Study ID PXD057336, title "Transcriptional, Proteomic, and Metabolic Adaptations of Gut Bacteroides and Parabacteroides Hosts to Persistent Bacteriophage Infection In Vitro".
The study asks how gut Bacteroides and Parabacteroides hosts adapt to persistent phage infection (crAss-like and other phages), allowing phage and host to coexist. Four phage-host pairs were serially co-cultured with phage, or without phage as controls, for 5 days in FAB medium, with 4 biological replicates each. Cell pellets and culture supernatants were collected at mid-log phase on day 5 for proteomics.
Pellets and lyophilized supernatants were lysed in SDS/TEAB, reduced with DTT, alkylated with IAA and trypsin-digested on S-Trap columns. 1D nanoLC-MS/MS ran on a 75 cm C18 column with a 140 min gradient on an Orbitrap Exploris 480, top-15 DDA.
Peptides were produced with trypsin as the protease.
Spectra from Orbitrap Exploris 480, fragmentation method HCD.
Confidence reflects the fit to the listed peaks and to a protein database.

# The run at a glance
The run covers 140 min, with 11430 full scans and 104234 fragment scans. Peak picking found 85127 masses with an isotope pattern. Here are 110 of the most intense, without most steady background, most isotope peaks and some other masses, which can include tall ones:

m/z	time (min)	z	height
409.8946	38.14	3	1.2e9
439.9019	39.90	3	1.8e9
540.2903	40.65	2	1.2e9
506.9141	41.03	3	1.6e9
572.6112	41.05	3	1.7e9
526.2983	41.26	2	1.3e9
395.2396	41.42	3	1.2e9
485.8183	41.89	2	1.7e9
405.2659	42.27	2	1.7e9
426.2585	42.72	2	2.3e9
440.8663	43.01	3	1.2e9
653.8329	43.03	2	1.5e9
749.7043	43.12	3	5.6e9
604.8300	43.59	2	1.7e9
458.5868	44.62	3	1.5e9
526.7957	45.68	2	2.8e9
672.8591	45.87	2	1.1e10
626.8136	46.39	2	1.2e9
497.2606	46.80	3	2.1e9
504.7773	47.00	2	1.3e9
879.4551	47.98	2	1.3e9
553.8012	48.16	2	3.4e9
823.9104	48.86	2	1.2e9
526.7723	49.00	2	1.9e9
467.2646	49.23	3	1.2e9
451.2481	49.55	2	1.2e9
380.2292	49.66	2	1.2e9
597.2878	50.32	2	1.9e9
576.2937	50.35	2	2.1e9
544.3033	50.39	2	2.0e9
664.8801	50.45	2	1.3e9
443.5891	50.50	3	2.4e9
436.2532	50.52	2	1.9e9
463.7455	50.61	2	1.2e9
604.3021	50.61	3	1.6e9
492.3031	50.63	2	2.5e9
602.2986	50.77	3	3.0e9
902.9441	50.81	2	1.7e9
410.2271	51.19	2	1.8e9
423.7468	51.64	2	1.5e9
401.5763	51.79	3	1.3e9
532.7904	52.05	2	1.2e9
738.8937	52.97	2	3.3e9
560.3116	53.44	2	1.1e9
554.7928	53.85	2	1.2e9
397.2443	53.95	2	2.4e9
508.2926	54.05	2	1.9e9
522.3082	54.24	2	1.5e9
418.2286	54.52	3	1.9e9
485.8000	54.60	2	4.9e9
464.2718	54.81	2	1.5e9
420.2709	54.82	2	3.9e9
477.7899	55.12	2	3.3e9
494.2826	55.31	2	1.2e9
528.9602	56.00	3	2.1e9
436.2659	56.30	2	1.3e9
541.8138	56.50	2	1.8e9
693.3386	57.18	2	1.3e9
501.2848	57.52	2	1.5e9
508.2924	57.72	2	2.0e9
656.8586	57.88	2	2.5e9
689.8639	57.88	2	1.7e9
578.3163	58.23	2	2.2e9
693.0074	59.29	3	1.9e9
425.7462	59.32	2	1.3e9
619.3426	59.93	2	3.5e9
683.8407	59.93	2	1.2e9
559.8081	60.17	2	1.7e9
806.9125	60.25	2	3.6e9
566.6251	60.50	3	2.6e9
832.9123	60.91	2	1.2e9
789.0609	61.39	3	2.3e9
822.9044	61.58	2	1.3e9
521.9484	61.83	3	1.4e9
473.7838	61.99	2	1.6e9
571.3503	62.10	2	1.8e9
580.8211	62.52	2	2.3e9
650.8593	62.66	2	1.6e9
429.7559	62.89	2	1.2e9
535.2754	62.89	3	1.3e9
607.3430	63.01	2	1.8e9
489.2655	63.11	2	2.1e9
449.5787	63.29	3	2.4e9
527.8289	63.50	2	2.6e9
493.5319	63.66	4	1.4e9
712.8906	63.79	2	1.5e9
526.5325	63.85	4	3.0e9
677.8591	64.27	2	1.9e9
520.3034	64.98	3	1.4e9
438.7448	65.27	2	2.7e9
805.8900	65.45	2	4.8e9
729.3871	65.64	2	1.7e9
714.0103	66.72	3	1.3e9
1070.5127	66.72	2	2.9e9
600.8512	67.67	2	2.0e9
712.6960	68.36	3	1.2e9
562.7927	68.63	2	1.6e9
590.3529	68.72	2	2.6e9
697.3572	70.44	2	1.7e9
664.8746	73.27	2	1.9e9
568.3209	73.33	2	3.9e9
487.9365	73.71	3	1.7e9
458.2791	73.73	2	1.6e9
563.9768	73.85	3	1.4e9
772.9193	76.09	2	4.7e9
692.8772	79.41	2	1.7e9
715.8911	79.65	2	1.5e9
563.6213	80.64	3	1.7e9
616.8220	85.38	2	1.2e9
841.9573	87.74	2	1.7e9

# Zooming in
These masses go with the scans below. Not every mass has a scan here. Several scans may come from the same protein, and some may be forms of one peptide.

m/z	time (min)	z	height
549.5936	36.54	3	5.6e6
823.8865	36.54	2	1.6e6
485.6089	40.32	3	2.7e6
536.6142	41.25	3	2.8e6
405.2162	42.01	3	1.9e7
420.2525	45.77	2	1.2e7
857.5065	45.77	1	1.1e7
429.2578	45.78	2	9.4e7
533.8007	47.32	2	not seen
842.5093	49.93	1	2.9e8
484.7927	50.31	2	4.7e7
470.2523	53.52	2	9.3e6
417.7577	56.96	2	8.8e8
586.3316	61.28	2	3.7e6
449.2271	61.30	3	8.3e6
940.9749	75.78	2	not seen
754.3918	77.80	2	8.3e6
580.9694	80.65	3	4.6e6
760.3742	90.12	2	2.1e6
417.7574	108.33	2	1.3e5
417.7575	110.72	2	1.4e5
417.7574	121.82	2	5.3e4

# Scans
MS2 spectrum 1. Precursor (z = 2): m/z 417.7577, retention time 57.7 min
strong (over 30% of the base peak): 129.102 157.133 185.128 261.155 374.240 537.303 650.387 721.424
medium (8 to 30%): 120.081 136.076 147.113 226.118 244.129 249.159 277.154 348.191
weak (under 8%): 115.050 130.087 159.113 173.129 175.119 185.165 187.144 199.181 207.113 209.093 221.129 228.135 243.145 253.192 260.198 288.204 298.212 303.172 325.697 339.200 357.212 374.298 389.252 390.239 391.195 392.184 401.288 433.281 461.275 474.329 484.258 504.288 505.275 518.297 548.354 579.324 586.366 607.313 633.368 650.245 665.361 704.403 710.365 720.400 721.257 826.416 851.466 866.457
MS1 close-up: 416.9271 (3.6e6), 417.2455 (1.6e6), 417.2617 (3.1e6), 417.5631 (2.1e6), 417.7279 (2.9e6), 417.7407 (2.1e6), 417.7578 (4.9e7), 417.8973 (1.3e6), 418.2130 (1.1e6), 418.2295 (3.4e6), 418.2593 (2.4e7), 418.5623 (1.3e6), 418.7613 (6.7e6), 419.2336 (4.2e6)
Interpretation: LALYINK
P(correct): 95%
From: Small ribosomal subunit protein bS20 (rpsT, A0A3E4IPG9, Bacteroides intestinalis)
Peak identities:
  129.102 y1-H2O
  130.087 y1-NH3
  136.076 imm. Y
  147.113 y1
  157.133 a2
  185.128 b2
  228.135 internal-IN
  243.145 y2-H2O
  244.129 y2-NH3
  249.159 internal-LY-CO
  261.155 y2
  277.154 internal-LY
  298.212 b3
  325.697 y5++
  348.191 internal-ALY
  357.212 y3-NH3
  374.240 y3
  390.239 internal-LYI
  391.195 internal-YIN
  433.281 a4
  461.275 b4
  537.303 y4
  650.387 y5
  704.403 y6-NH3
  721.424 y6

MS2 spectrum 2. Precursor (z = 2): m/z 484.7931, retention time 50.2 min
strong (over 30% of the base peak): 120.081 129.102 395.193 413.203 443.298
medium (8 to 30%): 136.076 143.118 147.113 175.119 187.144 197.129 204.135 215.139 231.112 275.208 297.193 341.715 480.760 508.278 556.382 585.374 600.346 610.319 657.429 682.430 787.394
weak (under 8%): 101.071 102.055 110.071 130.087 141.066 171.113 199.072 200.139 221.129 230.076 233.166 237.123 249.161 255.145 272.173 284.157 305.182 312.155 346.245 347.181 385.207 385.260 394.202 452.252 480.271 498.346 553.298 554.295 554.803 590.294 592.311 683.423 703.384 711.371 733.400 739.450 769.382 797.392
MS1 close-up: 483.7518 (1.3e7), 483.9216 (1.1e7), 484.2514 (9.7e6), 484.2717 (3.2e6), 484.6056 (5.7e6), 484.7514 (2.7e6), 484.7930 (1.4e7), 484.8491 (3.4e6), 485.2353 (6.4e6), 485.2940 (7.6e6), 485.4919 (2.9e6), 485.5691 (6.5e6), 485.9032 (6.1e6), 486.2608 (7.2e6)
Interpretation: (-17.03)-QSITIPAKK
P(correct): 99%
From: HU family DNA-binding protein (DWX27_16345, A0A3E4L2H7, Bacteroides intestinalis)
Peak identities:
  101.071 imm. Q
  129.102 y1-H2O
  130.087 y1-NH3
  147.113 y1
  199.072 b2
  275.208 y2
  297.193 internal-PAK
  312.155 b3
  346.245 y3
  385.207 a4
  395.193 b4-H2O
  413.203 b4
  443.298 y4
  508.278 b5-H2O
  556.382 y5
  657.429 y6

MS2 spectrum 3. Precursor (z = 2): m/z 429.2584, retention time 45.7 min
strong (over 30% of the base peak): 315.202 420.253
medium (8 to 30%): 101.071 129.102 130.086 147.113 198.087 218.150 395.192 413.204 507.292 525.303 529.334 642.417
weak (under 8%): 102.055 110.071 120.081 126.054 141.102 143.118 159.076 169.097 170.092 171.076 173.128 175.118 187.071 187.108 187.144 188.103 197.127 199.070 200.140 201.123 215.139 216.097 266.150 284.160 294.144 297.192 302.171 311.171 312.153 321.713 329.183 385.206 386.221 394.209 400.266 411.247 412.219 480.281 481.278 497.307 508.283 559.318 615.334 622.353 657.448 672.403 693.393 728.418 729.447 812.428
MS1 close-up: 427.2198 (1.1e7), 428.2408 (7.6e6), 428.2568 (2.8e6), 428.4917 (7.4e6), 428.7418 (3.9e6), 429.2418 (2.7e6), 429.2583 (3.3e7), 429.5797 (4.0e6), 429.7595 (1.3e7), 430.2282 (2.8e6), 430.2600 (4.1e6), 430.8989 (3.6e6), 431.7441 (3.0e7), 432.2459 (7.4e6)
Interpretation: QSITIPAK
P(correct): 99%
From: HU family DNA-binding protein (DWX27_16345, A0A3E4L2H7, Bacteroides intestinalis)
Peak identities:
  101.071 a1
  129.102 y1-H2O
  130.086 y1-NH3
  141.102 internal-PA-CO
  147.113 y1
  169.097 internal-PA
  187.144 internal-IT-CO
  188.103 a2
  197.127 internal-IT-H2O
  198.087 b2-H2O
  199.070 b2-NH3
  200.140 y2-H2O
  201.123 y2-NH3
  215.139 internal-IT
  216.097 b2
  218.150 y2
  284.160 internal-SIT-H2O
  297.192 y3-H2O
  302.171 internal-SIT
  311.171 b3-H2O
  312.153 b3-NH3
  315.202 y3
  321.713 y6++
  329.183 b3
  412.219 b4-H2O
  413.204 b4-NH3
  420.253 parent-H2O++
  525.303 b5-H2O
  529.334 y5
  622.353 b6-H2O
  642.417 y6
  693.393 b7-H2O
  729.447 y7

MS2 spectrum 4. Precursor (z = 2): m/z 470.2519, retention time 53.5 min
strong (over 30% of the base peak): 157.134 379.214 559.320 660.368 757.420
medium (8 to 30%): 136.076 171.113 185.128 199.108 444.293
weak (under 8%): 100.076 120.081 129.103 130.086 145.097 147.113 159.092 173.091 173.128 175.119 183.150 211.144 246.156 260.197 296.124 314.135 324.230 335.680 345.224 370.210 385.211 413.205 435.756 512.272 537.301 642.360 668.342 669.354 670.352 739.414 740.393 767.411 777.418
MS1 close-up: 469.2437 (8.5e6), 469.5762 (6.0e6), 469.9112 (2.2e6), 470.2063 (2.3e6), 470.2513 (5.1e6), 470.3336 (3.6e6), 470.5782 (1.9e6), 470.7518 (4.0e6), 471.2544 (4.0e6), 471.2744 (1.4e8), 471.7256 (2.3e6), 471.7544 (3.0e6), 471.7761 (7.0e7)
Interpretation: ATVMNYIK
P(correct): 90%
From: AAA domain-containing protein (BILFYP9_01570, A0A6N2TKM1, Bacteroides intestinalis)
Peak identities:
  129.103 y1-H2O
  130.086 y1-NH3
  136.076 imm. Y
  145.097 a2
  147.113 y1
  173.091 b2
  260.197 y2
  537.301 y4
  668.342 y5
  767.411 y6

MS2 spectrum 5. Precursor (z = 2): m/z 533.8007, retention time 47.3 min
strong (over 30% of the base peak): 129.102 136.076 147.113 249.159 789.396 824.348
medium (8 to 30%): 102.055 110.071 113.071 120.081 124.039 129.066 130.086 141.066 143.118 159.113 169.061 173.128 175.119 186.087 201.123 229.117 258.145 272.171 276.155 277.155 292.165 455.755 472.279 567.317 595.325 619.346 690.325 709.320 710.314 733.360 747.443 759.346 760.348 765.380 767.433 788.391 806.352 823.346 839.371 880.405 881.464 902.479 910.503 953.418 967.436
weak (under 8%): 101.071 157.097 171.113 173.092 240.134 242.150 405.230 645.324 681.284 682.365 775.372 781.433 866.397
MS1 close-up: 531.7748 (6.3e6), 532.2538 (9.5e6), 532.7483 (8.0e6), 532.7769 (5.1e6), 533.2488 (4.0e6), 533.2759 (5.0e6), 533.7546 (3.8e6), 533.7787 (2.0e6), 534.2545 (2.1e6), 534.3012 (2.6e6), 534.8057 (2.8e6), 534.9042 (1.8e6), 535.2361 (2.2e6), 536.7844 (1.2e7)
Interpretation: GVYKFPVEK
P(correct): 99%
From: DUF4982 domain-containing protein (DWZ32_13080, A0AB37MBI7, Bacteroides intestinalis)
Peak identities:
  102.055 imm. E
  120.081 imm. F
  129.102 a2
  130.086 y1-NH3
  136.076 imm. Y
  147.113 y1
  157.097 b2
  258.145 y2-H2O
  276.155 y2
  292.165 a3
  455.755 y7++
  472.279 y4
  595.325 b5
  619.346 y5
  747.443 y6
  902.479 b8-H2O
  910.503 y7

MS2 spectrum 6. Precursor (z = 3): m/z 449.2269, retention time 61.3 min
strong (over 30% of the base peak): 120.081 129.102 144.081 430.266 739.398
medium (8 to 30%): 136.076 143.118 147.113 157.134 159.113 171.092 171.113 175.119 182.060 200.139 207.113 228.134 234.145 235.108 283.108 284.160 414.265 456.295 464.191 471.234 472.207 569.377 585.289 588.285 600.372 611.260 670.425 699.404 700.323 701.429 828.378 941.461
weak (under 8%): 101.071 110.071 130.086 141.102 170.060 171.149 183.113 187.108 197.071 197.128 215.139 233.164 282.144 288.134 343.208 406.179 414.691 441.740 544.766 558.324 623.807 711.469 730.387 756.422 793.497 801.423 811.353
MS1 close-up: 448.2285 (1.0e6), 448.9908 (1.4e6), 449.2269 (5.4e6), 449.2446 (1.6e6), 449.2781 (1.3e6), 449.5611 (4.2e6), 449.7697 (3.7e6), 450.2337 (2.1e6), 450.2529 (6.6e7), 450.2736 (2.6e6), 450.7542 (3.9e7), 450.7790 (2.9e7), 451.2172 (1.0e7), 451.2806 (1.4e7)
Interpretation: VASFLQDIC(+57.02)HR
P(correct): 99%
From: DUF4982 domain-containing protein (DWZ32_13080, A0AB37MBI7, Bacteroides intestinalis)
Peak identities:
  101.071 imm. Q
  110.071 imm. H
  120.081 imm. F
  143.118 a2
  171.113 b2
  175.119 y1
  406.179 y6-NH3++
  414.691 y6++
  471.234 y7++
  472.207 y3
  544.766 y8++
  585.289 y4
  588.285 y9++
  623.807 y10++
  700.323 y5
  811.353 y6-NH3
  828.378 y6
  941.461 y7
Likely also present: NLTLIAPR/2 at m/z 449.28, with b2 228.134, y3 343.208, y4 456.295, y5 569.377, y6 670.425

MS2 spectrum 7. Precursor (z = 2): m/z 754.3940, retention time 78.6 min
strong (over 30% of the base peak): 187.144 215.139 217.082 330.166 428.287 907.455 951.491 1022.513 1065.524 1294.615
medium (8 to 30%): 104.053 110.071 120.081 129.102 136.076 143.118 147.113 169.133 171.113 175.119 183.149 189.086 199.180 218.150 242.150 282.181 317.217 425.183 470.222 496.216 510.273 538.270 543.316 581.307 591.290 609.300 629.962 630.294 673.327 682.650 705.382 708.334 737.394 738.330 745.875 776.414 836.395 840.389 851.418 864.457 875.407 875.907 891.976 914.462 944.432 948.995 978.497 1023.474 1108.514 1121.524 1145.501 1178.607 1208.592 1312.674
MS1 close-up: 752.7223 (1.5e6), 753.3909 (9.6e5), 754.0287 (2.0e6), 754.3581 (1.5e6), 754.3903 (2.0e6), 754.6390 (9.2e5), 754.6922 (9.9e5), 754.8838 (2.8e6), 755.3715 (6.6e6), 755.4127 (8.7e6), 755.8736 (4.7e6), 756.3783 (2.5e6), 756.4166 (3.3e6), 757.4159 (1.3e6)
Interpretation: SELISAMAAESGLTK
P(correct): 90%
From: HU family DNA-binding protein (DWX27_16345, A0A3E4L2H7, Bacteroides intestinalis)
Peak identities:
  104.053 imm. M
  129.102 y1-H2O
  147.113 y1
  189.086 a2
  217.082 b2
  330.166 b3
  705.382 y7
  745.875 parent-NH3++
  776.414 y8
  907.455 y9
  978.497 y10
  1065.524 y11
  1178.607 y12
Likely also present: TLASHALC(+57.02)IFGDHQDVMSTR/3 at m/z 753.69, with y1 175.119, b2 215.139, b6 581.307, y6 708.334, y7 836.395, y10 1145.501

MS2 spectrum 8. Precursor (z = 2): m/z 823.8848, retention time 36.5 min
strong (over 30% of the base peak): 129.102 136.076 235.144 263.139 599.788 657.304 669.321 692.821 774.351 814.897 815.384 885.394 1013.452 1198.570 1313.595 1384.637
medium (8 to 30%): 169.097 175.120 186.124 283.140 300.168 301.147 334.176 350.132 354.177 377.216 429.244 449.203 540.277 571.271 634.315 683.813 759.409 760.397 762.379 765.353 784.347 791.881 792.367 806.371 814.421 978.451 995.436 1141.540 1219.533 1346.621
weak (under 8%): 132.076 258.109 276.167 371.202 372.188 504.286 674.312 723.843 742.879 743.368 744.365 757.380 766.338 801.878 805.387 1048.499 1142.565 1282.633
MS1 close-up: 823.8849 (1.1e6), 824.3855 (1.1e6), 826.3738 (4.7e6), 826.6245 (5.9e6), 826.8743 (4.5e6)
Interpretation: VYADGKQTDEYTTR
P(correct): 99%
From: DUF4982 domain-containing protein (DWZ32_13080, A0AB37MBI7, Bacteroides intestinalis)
Peak identities:
  136.076 imm. Y
  175.120 y1
  186.124 internal-GK
  235.144 a2
  263.139 b2
  276.167 y2
  334.176 b3
  350.132 internal-YAD
  372.188 internal-ADGK
  377.216 y3
  449.203 b4
  540.277 y4
  599.788 y10++
  634.315 b6
  657.304 y11++
  669.321 y5
  683.813 y12-H2O++
  692.821 y12++
  744.365 b7-H2O
  762.379 b7
  765.353 y13-H2O++
  766.338 y6-H2O
  774.351 y13++
  784.347 y6
  885.394 y7
  978.451 b9
  995.436 y8-H2O
  1013.452 y8
  1141.540 y9
  1198.570 y10
  1313.595 y11
  1384.637 y12

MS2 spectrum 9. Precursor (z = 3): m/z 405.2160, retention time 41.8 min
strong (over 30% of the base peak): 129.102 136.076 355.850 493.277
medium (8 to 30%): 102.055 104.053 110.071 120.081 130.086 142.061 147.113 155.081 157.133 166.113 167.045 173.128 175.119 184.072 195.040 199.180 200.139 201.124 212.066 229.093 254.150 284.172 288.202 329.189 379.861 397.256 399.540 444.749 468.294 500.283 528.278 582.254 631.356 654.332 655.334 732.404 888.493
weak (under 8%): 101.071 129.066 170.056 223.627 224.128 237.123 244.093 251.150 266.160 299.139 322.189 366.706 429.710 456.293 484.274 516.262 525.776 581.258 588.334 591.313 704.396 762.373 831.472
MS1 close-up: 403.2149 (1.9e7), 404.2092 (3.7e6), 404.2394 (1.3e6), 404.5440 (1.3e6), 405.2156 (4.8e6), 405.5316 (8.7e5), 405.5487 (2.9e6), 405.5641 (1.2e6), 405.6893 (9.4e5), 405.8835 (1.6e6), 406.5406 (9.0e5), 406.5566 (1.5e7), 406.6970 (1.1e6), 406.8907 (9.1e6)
Interpretation: NNPGVTYALHK
P(correct): 99%
From: AAA domain-containing protein (BILFYP9_01570, A0A6N2TKM1, Bacteroides intestinalis)
Peak identities:
  110.071 imm. H
  129.102 y1-H2O
  130.086 y1-NH3
  136.076 imm. Y
  147.113 y1
  155.081 internal-PG
  173.128 internal-VT-CO
  201.124 internal-VT
  212.066 b2-NH3
  229.093 b2
  251.150 internal-LH
  254.150 internal-PGV
  266.160 y2-H2O
  284.172 y2
  322.189 internal-ALH
  329.189 y9+++
  366.706 y6++
  397.256 y3
  399.540 parent-NH3+++
  444.749 y8++
  468.294 y4
  484.274 y9-H2O++
  493.277 y9++
  631.356 y5
  732.404 y6
  831.472 y7
  888.493 y8

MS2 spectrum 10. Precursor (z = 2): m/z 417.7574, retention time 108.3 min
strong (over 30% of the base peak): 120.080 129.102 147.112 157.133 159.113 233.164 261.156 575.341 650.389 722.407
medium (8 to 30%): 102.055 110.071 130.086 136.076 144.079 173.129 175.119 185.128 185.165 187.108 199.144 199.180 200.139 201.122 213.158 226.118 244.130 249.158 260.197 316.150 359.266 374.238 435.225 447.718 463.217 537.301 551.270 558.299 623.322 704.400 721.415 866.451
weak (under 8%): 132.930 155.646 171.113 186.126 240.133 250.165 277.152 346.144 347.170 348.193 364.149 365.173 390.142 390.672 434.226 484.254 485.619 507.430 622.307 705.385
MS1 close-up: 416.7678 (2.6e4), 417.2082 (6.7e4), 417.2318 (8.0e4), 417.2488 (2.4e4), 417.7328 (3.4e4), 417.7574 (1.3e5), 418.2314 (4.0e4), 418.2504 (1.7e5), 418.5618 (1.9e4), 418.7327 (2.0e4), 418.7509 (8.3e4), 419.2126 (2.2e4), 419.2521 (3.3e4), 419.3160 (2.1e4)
Same precursor as scan 1, but 51 min later. The peaks in common include that scan's b2, y1, y2, y3, y4, y5 and y6.
Interpretation: LALYINK
P(correct): 95%
From: Small ribosomal subunit protein bS20 (rpsT, A0A3E4IPG9, Bacteroides intestinalis)
Peak identities:
  129.102 y1-H2O
  130.086 y1-NH3
  136.076 imm. Y
  147.112 y1
  157.133 a2
  185.128 b2
  244.130 y2-NH3
  261.156 y2
  348.193 internal-ALY
  374.238 y3
  537.301 y4
  650.389 y5
  704.400 y6-NH3
  721.415 y6

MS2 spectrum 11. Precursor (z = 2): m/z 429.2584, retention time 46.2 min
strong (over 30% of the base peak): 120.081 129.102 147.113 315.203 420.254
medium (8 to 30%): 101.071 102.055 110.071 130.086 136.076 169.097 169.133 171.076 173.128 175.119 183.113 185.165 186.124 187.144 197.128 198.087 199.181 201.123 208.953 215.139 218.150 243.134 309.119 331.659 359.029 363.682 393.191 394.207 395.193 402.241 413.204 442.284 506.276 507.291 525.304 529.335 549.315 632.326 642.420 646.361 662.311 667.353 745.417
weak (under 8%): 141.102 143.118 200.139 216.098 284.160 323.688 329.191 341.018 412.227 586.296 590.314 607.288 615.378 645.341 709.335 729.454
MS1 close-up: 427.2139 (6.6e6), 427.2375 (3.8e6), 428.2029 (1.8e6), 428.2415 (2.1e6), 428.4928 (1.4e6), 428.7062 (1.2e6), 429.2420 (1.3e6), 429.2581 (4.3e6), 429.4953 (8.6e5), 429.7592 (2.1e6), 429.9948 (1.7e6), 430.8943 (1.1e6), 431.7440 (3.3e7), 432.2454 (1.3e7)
Same precursor as scan 3 and at about the same time. Recurring here: scan 3's b2, y1, y2, y3, y5, y6 and y7.
Interpretation: QSITIPAK
P(correct): 99%
From: HU family DNA-binding protein (DWX27_16345, A0A3E4L2H7, Bacteroides intestinalis)
Peak identities:
  101.071 a1
  129.102 y1-H2O
  130.086 y1-NH3
  147.113 y1
  198.087 b2-H2O
  200.139 y2-H2O
  201.123 y2-NH3
  216.098 b2
  218.150 y2
  315.203 y3
  413.204 b4-NH3
  420.254 parent-H2O++
  525.304 b5-H2O
  529.335 y5
  642.420 y6
  729.454 y7

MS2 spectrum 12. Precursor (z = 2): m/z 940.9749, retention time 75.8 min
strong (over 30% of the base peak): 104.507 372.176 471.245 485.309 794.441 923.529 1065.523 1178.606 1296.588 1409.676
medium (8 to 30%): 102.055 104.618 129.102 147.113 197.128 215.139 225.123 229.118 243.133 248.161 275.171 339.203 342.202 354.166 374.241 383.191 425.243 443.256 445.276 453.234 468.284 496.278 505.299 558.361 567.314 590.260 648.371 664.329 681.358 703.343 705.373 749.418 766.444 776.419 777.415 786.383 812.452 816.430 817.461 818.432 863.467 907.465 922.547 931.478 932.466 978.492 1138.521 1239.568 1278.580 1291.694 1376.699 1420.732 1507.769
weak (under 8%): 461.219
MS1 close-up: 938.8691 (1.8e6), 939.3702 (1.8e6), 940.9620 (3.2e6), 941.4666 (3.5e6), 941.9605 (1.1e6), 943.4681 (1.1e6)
Relative to scan 7, this peptide measures about 373.16 Da heavier. Recurring here: that scan's y1, y7, y8, y9, y10, y11 and y12. Shifted by that mass: scan 7's b3 to 703.343 (b6 here).
Interpretation: MNKSELISAMAAESGLTK
P(correct): 99%
From: HU family DNA-binding protein (DWX27_16345, A0A3E4L2H7, Bacteroides intestinalis)
Peak identities:
  102.055 imm. E
  129.102 y1-H2O
  147.113 y1
  248.161 y2
  461.219 b4
  505.299 y5
  590.260 b5
  703.343 b6
  705.373 y7
  776.419 y8
  816.430 b7
  818.432 y16++
  907.465 y9
  932.466 parent-NH3++
  978.492 y10
  1065.523 y11
  1178.606 y12
  1291.694 y13
  1420.732 y14
  1507.769 y15
Likely also present: EIEVLGTC(+57.02)DNTYPLQK/2 at m/z 940.46, with b2 243.133, y2 275.171, b3 372.176, b4 471.245, y4 485.309, y5 648.371, y6 749.418, y7 863.467, y9 1138.521, y10 1239.568, y11 1296.588, y12 1409.676

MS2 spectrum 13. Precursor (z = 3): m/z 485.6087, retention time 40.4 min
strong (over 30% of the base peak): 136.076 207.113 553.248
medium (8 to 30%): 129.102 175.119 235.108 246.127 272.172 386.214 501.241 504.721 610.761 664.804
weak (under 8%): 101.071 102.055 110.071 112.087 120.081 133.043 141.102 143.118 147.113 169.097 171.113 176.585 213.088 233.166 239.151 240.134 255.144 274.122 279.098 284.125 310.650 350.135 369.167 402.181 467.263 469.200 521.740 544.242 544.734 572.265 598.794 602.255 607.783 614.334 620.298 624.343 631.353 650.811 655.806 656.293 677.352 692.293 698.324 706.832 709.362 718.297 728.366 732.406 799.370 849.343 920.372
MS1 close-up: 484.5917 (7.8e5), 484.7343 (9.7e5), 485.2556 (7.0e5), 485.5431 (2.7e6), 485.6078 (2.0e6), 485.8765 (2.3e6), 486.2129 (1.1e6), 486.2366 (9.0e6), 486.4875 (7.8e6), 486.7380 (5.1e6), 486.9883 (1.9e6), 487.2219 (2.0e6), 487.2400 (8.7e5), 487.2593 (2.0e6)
Against scan 9, this peptide measures about 241.18 Da heavier. Shared peaks include that scan's y1, y5 and y6.
Interpretation: IKNNPGVTYALHK
P(correct): 90%
From: AAA domain-containing protein (BILFYP9_01570, A0A6N2TKM1, Bacteroides intestinalis)
Peak identities:
  110.071 imm. H
  129.102 y1-H2O
  136.076 imm. Y
  147.113 y1
  614.334 y5-NH3
  624.343 b6
  631.353 y5
  732.406 y6
Likely also present: C(+57.02)IQKPYDHTANLDNPR/4 at m/z 486.24, with y1 175.119, y2 272.172, b2 274.122, y3 386.214, b3 402.181, y4 501.241, y6 728.366

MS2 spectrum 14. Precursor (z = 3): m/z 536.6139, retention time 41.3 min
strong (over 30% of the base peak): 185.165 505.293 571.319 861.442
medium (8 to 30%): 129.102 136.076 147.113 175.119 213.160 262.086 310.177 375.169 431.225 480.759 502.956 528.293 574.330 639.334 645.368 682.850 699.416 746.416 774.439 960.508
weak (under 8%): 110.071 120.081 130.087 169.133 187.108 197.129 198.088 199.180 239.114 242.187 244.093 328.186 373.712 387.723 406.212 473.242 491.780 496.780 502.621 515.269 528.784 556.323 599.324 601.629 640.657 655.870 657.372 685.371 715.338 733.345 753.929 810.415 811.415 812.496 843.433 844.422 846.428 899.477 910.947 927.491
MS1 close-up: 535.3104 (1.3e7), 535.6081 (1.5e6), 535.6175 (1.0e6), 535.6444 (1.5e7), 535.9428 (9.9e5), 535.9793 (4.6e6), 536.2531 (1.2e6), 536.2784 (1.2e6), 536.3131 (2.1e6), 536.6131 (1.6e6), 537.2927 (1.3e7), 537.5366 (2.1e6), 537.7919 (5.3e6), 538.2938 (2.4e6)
Interpretation: THAYLVEHTNAPVR
P(correct): 90%
From: AAA domain-containing protein (BILFYP9_01570, A0A6N2TKM1, Bacteroides intestinalis)
Peak identities:
  110.071 imm. H
  136.076 imm. Y
  175.119 y1
  239.114 b2
  556.323 y5
  657.372 y6
  685.371 b6
Likely also present: LVDTAGRVDK/2 at m/z 537.30, with y1 147.113, b2 213.160, b3 328.186, y5 574.330, y6 645.368, y7 746.416, y8 861.442, b9 927.491

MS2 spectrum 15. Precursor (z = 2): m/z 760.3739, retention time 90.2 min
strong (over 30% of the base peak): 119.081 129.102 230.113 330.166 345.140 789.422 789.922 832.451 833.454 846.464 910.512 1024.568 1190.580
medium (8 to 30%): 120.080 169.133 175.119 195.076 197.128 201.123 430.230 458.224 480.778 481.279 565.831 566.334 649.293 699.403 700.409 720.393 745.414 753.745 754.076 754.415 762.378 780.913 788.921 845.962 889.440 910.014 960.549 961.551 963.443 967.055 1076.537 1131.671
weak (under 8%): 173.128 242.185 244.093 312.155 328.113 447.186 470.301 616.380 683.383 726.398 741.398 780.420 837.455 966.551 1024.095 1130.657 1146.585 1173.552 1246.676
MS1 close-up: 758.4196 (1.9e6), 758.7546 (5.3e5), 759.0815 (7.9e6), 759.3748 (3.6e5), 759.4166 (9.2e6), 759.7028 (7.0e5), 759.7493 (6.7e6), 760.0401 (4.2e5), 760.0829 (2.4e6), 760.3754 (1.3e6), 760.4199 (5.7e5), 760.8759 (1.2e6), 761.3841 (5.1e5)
Interpretation: unassigned
A peptide near this m/z would explain some peaks: TQDIKLPSFDGLKSENIITR/3 at m/z 759.08, with y1 175.119, b2 230.113, b3 345.140, b4 458.224, y5 616.380, b6 699.403, y7 832.451, y8 960.549, y10 1130.657

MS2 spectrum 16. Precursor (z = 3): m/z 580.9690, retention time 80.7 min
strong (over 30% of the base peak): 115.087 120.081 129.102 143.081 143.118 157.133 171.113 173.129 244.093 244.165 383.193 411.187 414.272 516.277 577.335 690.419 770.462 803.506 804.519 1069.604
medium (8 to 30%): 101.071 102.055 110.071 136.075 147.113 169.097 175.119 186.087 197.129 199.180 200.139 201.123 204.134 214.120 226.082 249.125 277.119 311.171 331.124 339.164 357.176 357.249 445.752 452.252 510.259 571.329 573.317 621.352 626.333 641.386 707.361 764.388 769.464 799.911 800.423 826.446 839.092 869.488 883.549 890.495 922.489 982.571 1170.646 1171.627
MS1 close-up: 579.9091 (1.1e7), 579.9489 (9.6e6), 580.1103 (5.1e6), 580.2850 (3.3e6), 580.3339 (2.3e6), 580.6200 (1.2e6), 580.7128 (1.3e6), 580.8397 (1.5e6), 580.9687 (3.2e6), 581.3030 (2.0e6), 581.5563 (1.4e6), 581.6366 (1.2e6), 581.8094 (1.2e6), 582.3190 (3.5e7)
Interpretation: AAANGDATSLDLFHLPK
P(correct): 99%
From: DUF4982 domain-containing protein (DWZ32_13080, A0AB37MBI7, Bacteroides intestinalis)
Peak identities:
  110.071 imm. H
  115.087 a2
  120.081 imm. F
  129.102 y1-H2O
  143.081 b2
  147.113 y1
  214.120 b3
  244.165 y2
  357.249 y3
  621.352 y11++
  764.388 y14++
  799.911 y15++
  869.488 y7
  982.571 y8
  1069.604 y9
  1170.646 y10
Likely also present: ENILIYPIGK/2 at m/z 580.33, with y2 204.134, b2 244.093, b3 357.176, y4 414.272, y5 577.335, y6 690.419, y7 803.506

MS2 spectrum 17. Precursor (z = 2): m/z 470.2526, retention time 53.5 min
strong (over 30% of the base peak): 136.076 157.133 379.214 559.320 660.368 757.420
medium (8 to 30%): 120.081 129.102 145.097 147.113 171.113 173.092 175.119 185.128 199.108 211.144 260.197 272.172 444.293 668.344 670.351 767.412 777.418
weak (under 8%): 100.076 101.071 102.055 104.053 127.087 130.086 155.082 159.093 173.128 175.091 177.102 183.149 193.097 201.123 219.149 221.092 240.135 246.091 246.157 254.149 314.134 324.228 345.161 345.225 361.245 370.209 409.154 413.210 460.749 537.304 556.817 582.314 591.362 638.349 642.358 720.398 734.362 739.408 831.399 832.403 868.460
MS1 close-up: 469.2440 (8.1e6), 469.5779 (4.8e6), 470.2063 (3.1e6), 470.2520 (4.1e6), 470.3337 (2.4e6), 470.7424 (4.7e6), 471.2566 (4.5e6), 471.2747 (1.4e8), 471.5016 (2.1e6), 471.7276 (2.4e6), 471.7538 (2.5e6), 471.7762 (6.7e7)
Same precursor as scan 4 and at about the same time. Shared peaks include scan 4's b2, y1, y2, y4, y5 and y6.
Interpretation: ATVMNYIK
P(correct): 99%
From: AAA domain-containing protein (BILFYP9_01570, A0A6N2TKM1, Bacteroides intestinalis)
Peak identities:
  104.053 imm. M
  129.102 y1-H2O
  130.086 y1-NH3
  136.076 imm. Y
  145.097 a2
  147.113 y1
  155.082 b2-H2O
  173.092 b2
  254.149 b3-H2O
  260.197 y2
  537.304 y4
  668.344 y5
  767.412 y6
  868.460 y7

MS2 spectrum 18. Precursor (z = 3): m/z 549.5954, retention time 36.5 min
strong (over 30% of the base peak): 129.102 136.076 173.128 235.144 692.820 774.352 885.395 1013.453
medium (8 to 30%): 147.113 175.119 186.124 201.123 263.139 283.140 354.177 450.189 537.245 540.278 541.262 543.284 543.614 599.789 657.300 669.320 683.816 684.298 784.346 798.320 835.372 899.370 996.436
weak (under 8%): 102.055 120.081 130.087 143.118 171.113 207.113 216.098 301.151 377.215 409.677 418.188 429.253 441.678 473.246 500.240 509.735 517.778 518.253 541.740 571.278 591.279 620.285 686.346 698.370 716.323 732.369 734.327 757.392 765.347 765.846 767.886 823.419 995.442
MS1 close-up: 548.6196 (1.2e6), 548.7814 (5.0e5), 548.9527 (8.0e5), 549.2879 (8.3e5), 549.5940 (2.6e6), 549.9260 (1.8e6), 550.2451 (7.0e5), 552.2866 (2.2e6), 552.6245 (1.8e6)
Same neutral mass as scan 8, at another charge and at about the same time. Shared peaks include that scan's y5, y6, y7, y8, y10++, y11++, y12++ and y13++.
Interpretation: VYADGKQTDEYTTR
P(correct): 99%
From: DUF4982 domain-containing protein (DWZ32_13080, A0AB37MBI7, Bacteroides intestinalis)
Peak identities:
  102.055 imm. E
  136.076 imm. Y
  175.119 y1
  186.124 internal-GK
  235.144 a2
  263.139 b2
  301.151 internal-DGK
  377.215 y3
  540.278 y4
  571.278 y9++
  591.279 y10-NH3++
  599.789 y10++
  657.300 y11++
  669.320 y5
  683.816 y12-H2O++
  692.820 y12++
  765.347 y13-H2O++
  765.846 y13-NH3++
  774.352 y13++
  784.346 y6
  885.395 y7
  995.442 y8-H2O
  1013.453 y8

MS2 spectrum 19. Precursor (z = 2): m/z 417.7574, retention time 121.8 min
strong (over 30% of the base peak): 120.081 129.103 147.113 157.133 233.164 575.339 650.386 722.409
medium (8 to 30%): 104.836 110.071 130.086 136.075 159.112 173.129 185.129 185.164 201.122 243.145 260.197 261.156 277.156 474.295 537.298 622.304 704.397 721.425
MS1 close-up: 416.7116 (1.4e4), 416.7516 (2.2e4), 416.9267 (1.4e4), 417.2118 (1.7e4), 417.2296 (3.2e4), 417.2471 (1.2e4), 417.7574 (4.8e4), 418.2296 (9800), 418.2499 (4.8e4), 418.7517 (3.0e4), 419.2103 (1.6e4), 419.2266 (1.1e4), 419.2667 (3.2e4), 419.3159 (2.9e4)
The same precursor as scan 10, but 13 min later. Recurring here: scan 10's b2, y1, y2, y4, y5 and y6.
Interpretation: LALYINK
P(correct): 90%
From: Small ribosomal subunit protein bS20 (rpsT, A0A3E4IPG9, Bacteroides intestinalis)
Peak identities:
  129.103 y1-H2O
  130.086 y1-NH3
  136.075 imm. Y
  147.113 y1
  157.133 a2
  185.129 b2
  243.145 y2-H2O
  261.156 y2
  537.298 y4
  650.386 y5
  704.397 y6-NH3
  721.425 y6

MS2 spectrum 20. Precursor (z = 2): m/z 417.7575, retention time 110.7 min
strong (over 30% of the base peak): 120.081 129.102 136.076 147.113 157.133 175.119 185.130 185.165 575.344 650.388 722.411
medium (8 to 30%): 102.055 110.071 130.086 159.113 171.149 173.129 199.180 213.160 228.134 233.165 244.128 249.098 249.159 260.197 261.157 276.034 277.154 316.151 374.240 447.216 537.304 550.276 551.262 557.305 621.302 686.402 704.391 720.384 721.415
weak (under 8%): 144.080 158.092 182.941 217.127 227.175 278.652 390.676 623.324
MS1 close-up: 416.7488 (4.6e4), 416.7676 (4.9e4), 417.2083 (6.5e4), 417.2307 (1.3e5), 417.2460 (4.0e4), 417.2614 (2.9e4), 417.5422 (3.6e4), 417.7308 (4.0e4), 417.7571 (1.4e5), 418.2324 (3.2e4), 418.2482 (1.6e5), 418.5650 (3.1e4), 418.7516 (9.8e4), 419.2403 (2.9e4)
The same precursor as scan 10, but 2 min later. Recurring here: that scan's b2, y1, y2, y3, y4 and y5.
Interpretation: LALYINK
P(correct): 95%
From: Small ribosomal subunit protein bS20 (rpsT, A0A3E4IPG9, Bacteroides intestinalis)
Peak identities:
  129.102 y1-H2O
  130.086 y1-NH3
  136.076 imm. Y
  147.113 y1
  157.133 a2
  185.130 b2
  244.128 y2-NH3
  261.157 y2
  374.240 y3
  537.304 y4
  650.388 y5

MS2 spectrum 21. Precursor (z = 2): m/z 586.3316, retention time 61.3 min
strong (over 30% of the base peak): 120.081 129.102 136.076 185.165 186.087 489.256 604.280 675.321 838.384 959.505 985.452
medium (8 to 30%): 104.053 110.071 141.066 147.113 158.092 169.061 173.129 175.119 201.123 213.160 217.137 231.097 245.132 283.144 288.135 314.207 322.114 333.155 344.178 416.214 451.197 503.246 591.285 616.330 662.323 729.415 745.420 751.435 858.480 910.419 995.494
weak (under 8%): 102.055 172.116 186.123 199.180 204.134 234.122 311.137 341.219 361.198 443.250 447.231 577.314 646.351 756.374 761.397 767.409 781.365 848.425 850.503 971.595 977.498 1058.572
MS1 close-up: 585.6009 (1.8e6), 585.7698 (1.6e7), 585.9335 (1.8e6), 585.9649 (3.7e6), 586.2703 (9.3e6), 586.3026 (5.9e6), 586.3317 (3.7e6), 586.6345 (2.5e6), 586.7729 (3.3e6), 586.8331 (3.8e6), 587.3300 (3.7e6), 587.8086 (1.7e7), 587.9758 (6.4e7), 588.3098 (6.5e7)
Interpretation: IVTEIISPDGK
P(correct): 99%
From: DUF4982 domain-containing protein (DWZ32_13080, A0AB37MBI7, Bacteroides intestinalis)
Peak identities:
  102.055 imm. E
  129.102 y1-H2O
  147.113 y1
  185.165 a2
  186.123 y2-H2O
  204.134 y2
  213.160 b2
  314.207 b3
  416.214 y4
  443.250 b4
  503.246 y5
  616.330 y6
  729.415 y7
  959.505 y9
  1058.572 y10
Likely also present: ANFYADGAWR/2 at m/z 585.77, with y1 175.119, b2 186.087, b3 333.155, y2 361.198, y4 489.256, y5 604.280, y6 675.321, y7 838.384, y8 985.452

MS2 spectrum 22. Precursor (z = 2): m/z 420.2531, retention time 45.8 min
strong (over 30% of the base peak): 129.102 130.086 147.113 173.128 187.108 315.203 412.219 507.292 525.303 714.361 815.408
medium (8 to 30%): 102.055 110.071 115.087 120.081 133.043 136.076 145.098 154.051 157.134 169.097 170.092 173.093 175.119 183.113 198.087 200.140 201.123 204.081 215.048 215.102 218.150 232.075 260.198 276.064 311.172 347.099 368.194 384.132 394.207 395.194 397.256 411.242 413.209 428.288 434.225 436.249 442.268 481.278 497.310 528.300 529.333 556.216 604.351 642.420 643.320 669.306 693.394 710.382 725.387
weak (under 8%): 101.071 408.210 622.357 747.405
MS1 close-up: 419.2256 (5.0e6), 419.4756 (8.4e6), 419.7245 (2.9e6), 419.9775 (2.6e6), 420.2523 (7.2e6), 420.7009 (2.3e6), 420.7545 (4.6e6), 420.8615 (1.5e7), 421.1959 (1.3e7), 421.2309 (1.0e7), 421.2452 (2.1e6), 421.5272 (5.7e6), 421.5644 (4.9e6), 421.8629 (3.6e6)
Relative to scan 3, this peptide measures about 18.01 Da lighter. Recurring here: scan 3's y1, y2, y3, y5 and y6. Moved by the same mass: scan 3's b2 to 198.087, b3 to 311.172.
Interpretation: QS(-18.01)ITIPAK
P(correct): 85%
From: HU family DNA-binding protein (DWX27_16345, A0A3E4L2H7, Bacteroides intestinalis)
Peak identities:
  101.071 a1
  129.102 y1-H2O
  130.086 y1-NH3
  147.113 y1
  169.097 internal-PA
  170.092 a2
  183.113 internal-S(-18.01)I
  198.087 b2
  200.140 y2-H2O
  201.123 y2-NH3
  218.150 y2
  311.172 b3
  315.203 y3
  394.207 b4-H2O
  395.194 b4-NH3
  412.219 b4
  428.288 y4
  497.310 a5
  507.292 b5-H2O
  525.303 b5
  529.333 y5
  604.351 b6-H2O
  622.357 b6
  642.420 y6
  693.394 b7

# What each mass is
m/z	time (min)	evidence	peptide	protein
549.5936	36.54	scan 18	VYADGKQTDEYTTR	DUF4982 domain-containing protein (A0AB37MBI7)
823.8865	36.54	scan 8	VYADGKQTDEYTTR	DUF4982 domain-containing protein (A0AB37MBI7)
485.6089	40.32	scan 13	IKNNPGVTYALHK	AAA domain-containing protein (A0A6N2TKM1)
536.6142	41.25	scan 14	THAYLVEHTNAPVR	AAA domain-containing protein (A0A6N2TKM1)
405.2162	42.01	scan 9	NNPGVTYALHK	AAA domain-containing protein (A0A6N2TKM1)
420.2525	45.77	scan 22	QS(-18.01)ITIPAK	HU family DNA-binding protein (A0A3E4L2H7)
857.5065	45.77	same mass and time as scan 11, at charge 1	QSITIPAK	HU family DNA-binding protein (A0A3E4L2H7)
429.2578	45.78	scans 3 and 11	QSITIPAK	HU family DNA-binding protein (A0A3E4L2H7)
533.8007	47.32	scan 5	GVYKFPVEK	DUF4982 domain-containing protein (A0AB37MBI7)
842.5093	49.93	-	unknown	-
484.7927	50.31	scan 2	(-17.03)-QSITIPAKK	HU family DNA-binding protein (A0A3E4L2H7)
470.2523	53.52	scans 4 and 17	ATVMNYIK	AAA domain-containing protein (A0A6N2TKM1)
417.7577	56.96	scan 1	LALYINK	rpsT
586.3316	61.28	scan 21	IVTEIISPDGK	DUF4982 domain-containing protein (A0AB37MBI7)
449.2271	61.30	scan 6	VASFLQDIC(+57.02)HR	DUF4982 domain-containing protein (A0AB37MBI7)
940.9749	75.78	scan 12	MNKSELISAMAAESGLTK	HU family DNA-binding protein (A0A3E4L2H7)
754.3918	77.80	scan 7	SELISAMAAESGLTK	HU family DNA-binding protein (A0A3E4L2H7)
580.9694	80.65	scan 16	AAANGDATSLDLFHLPK	DUF4982 domain-containing protein (A0AB37MBI7)
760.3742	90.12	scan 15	unknown	-
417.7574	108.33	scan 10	LALYINK	rpsT
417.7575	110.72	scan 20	LALYINK	rpsT
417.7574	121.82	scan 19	LALYINK	rpsT

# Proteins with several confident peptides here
- Scans 2, 3, 7, 11, 12 and 22: 4 peptides of HU family DNA-binding protein (DWX27_16345, A0A3E4L2H7, Bacteroides intestinalis). These scans cover residues 1-18 and 67-75 of its 90 residues.
- Scans 4, 9, 13, 14 and 17: 4 peptides of AAA domain-containing protein (BILFYP9_01570, A0A6N2TKM1, Bacteroides intestinalis). These scans cover residues 7-20, 268-275 and 362-374 of its 392 residues.
- Scans 5, 6, 8, 16, 18 and 21: 5 peptides of DUF4982 domain-containing protein (DWZ32_13080, A0AB37MBI7, Bacteroides intestinalis). These scans cover residues 231-241, 284-297, 440-450, 513-521 and 768-784 of its 826 residues.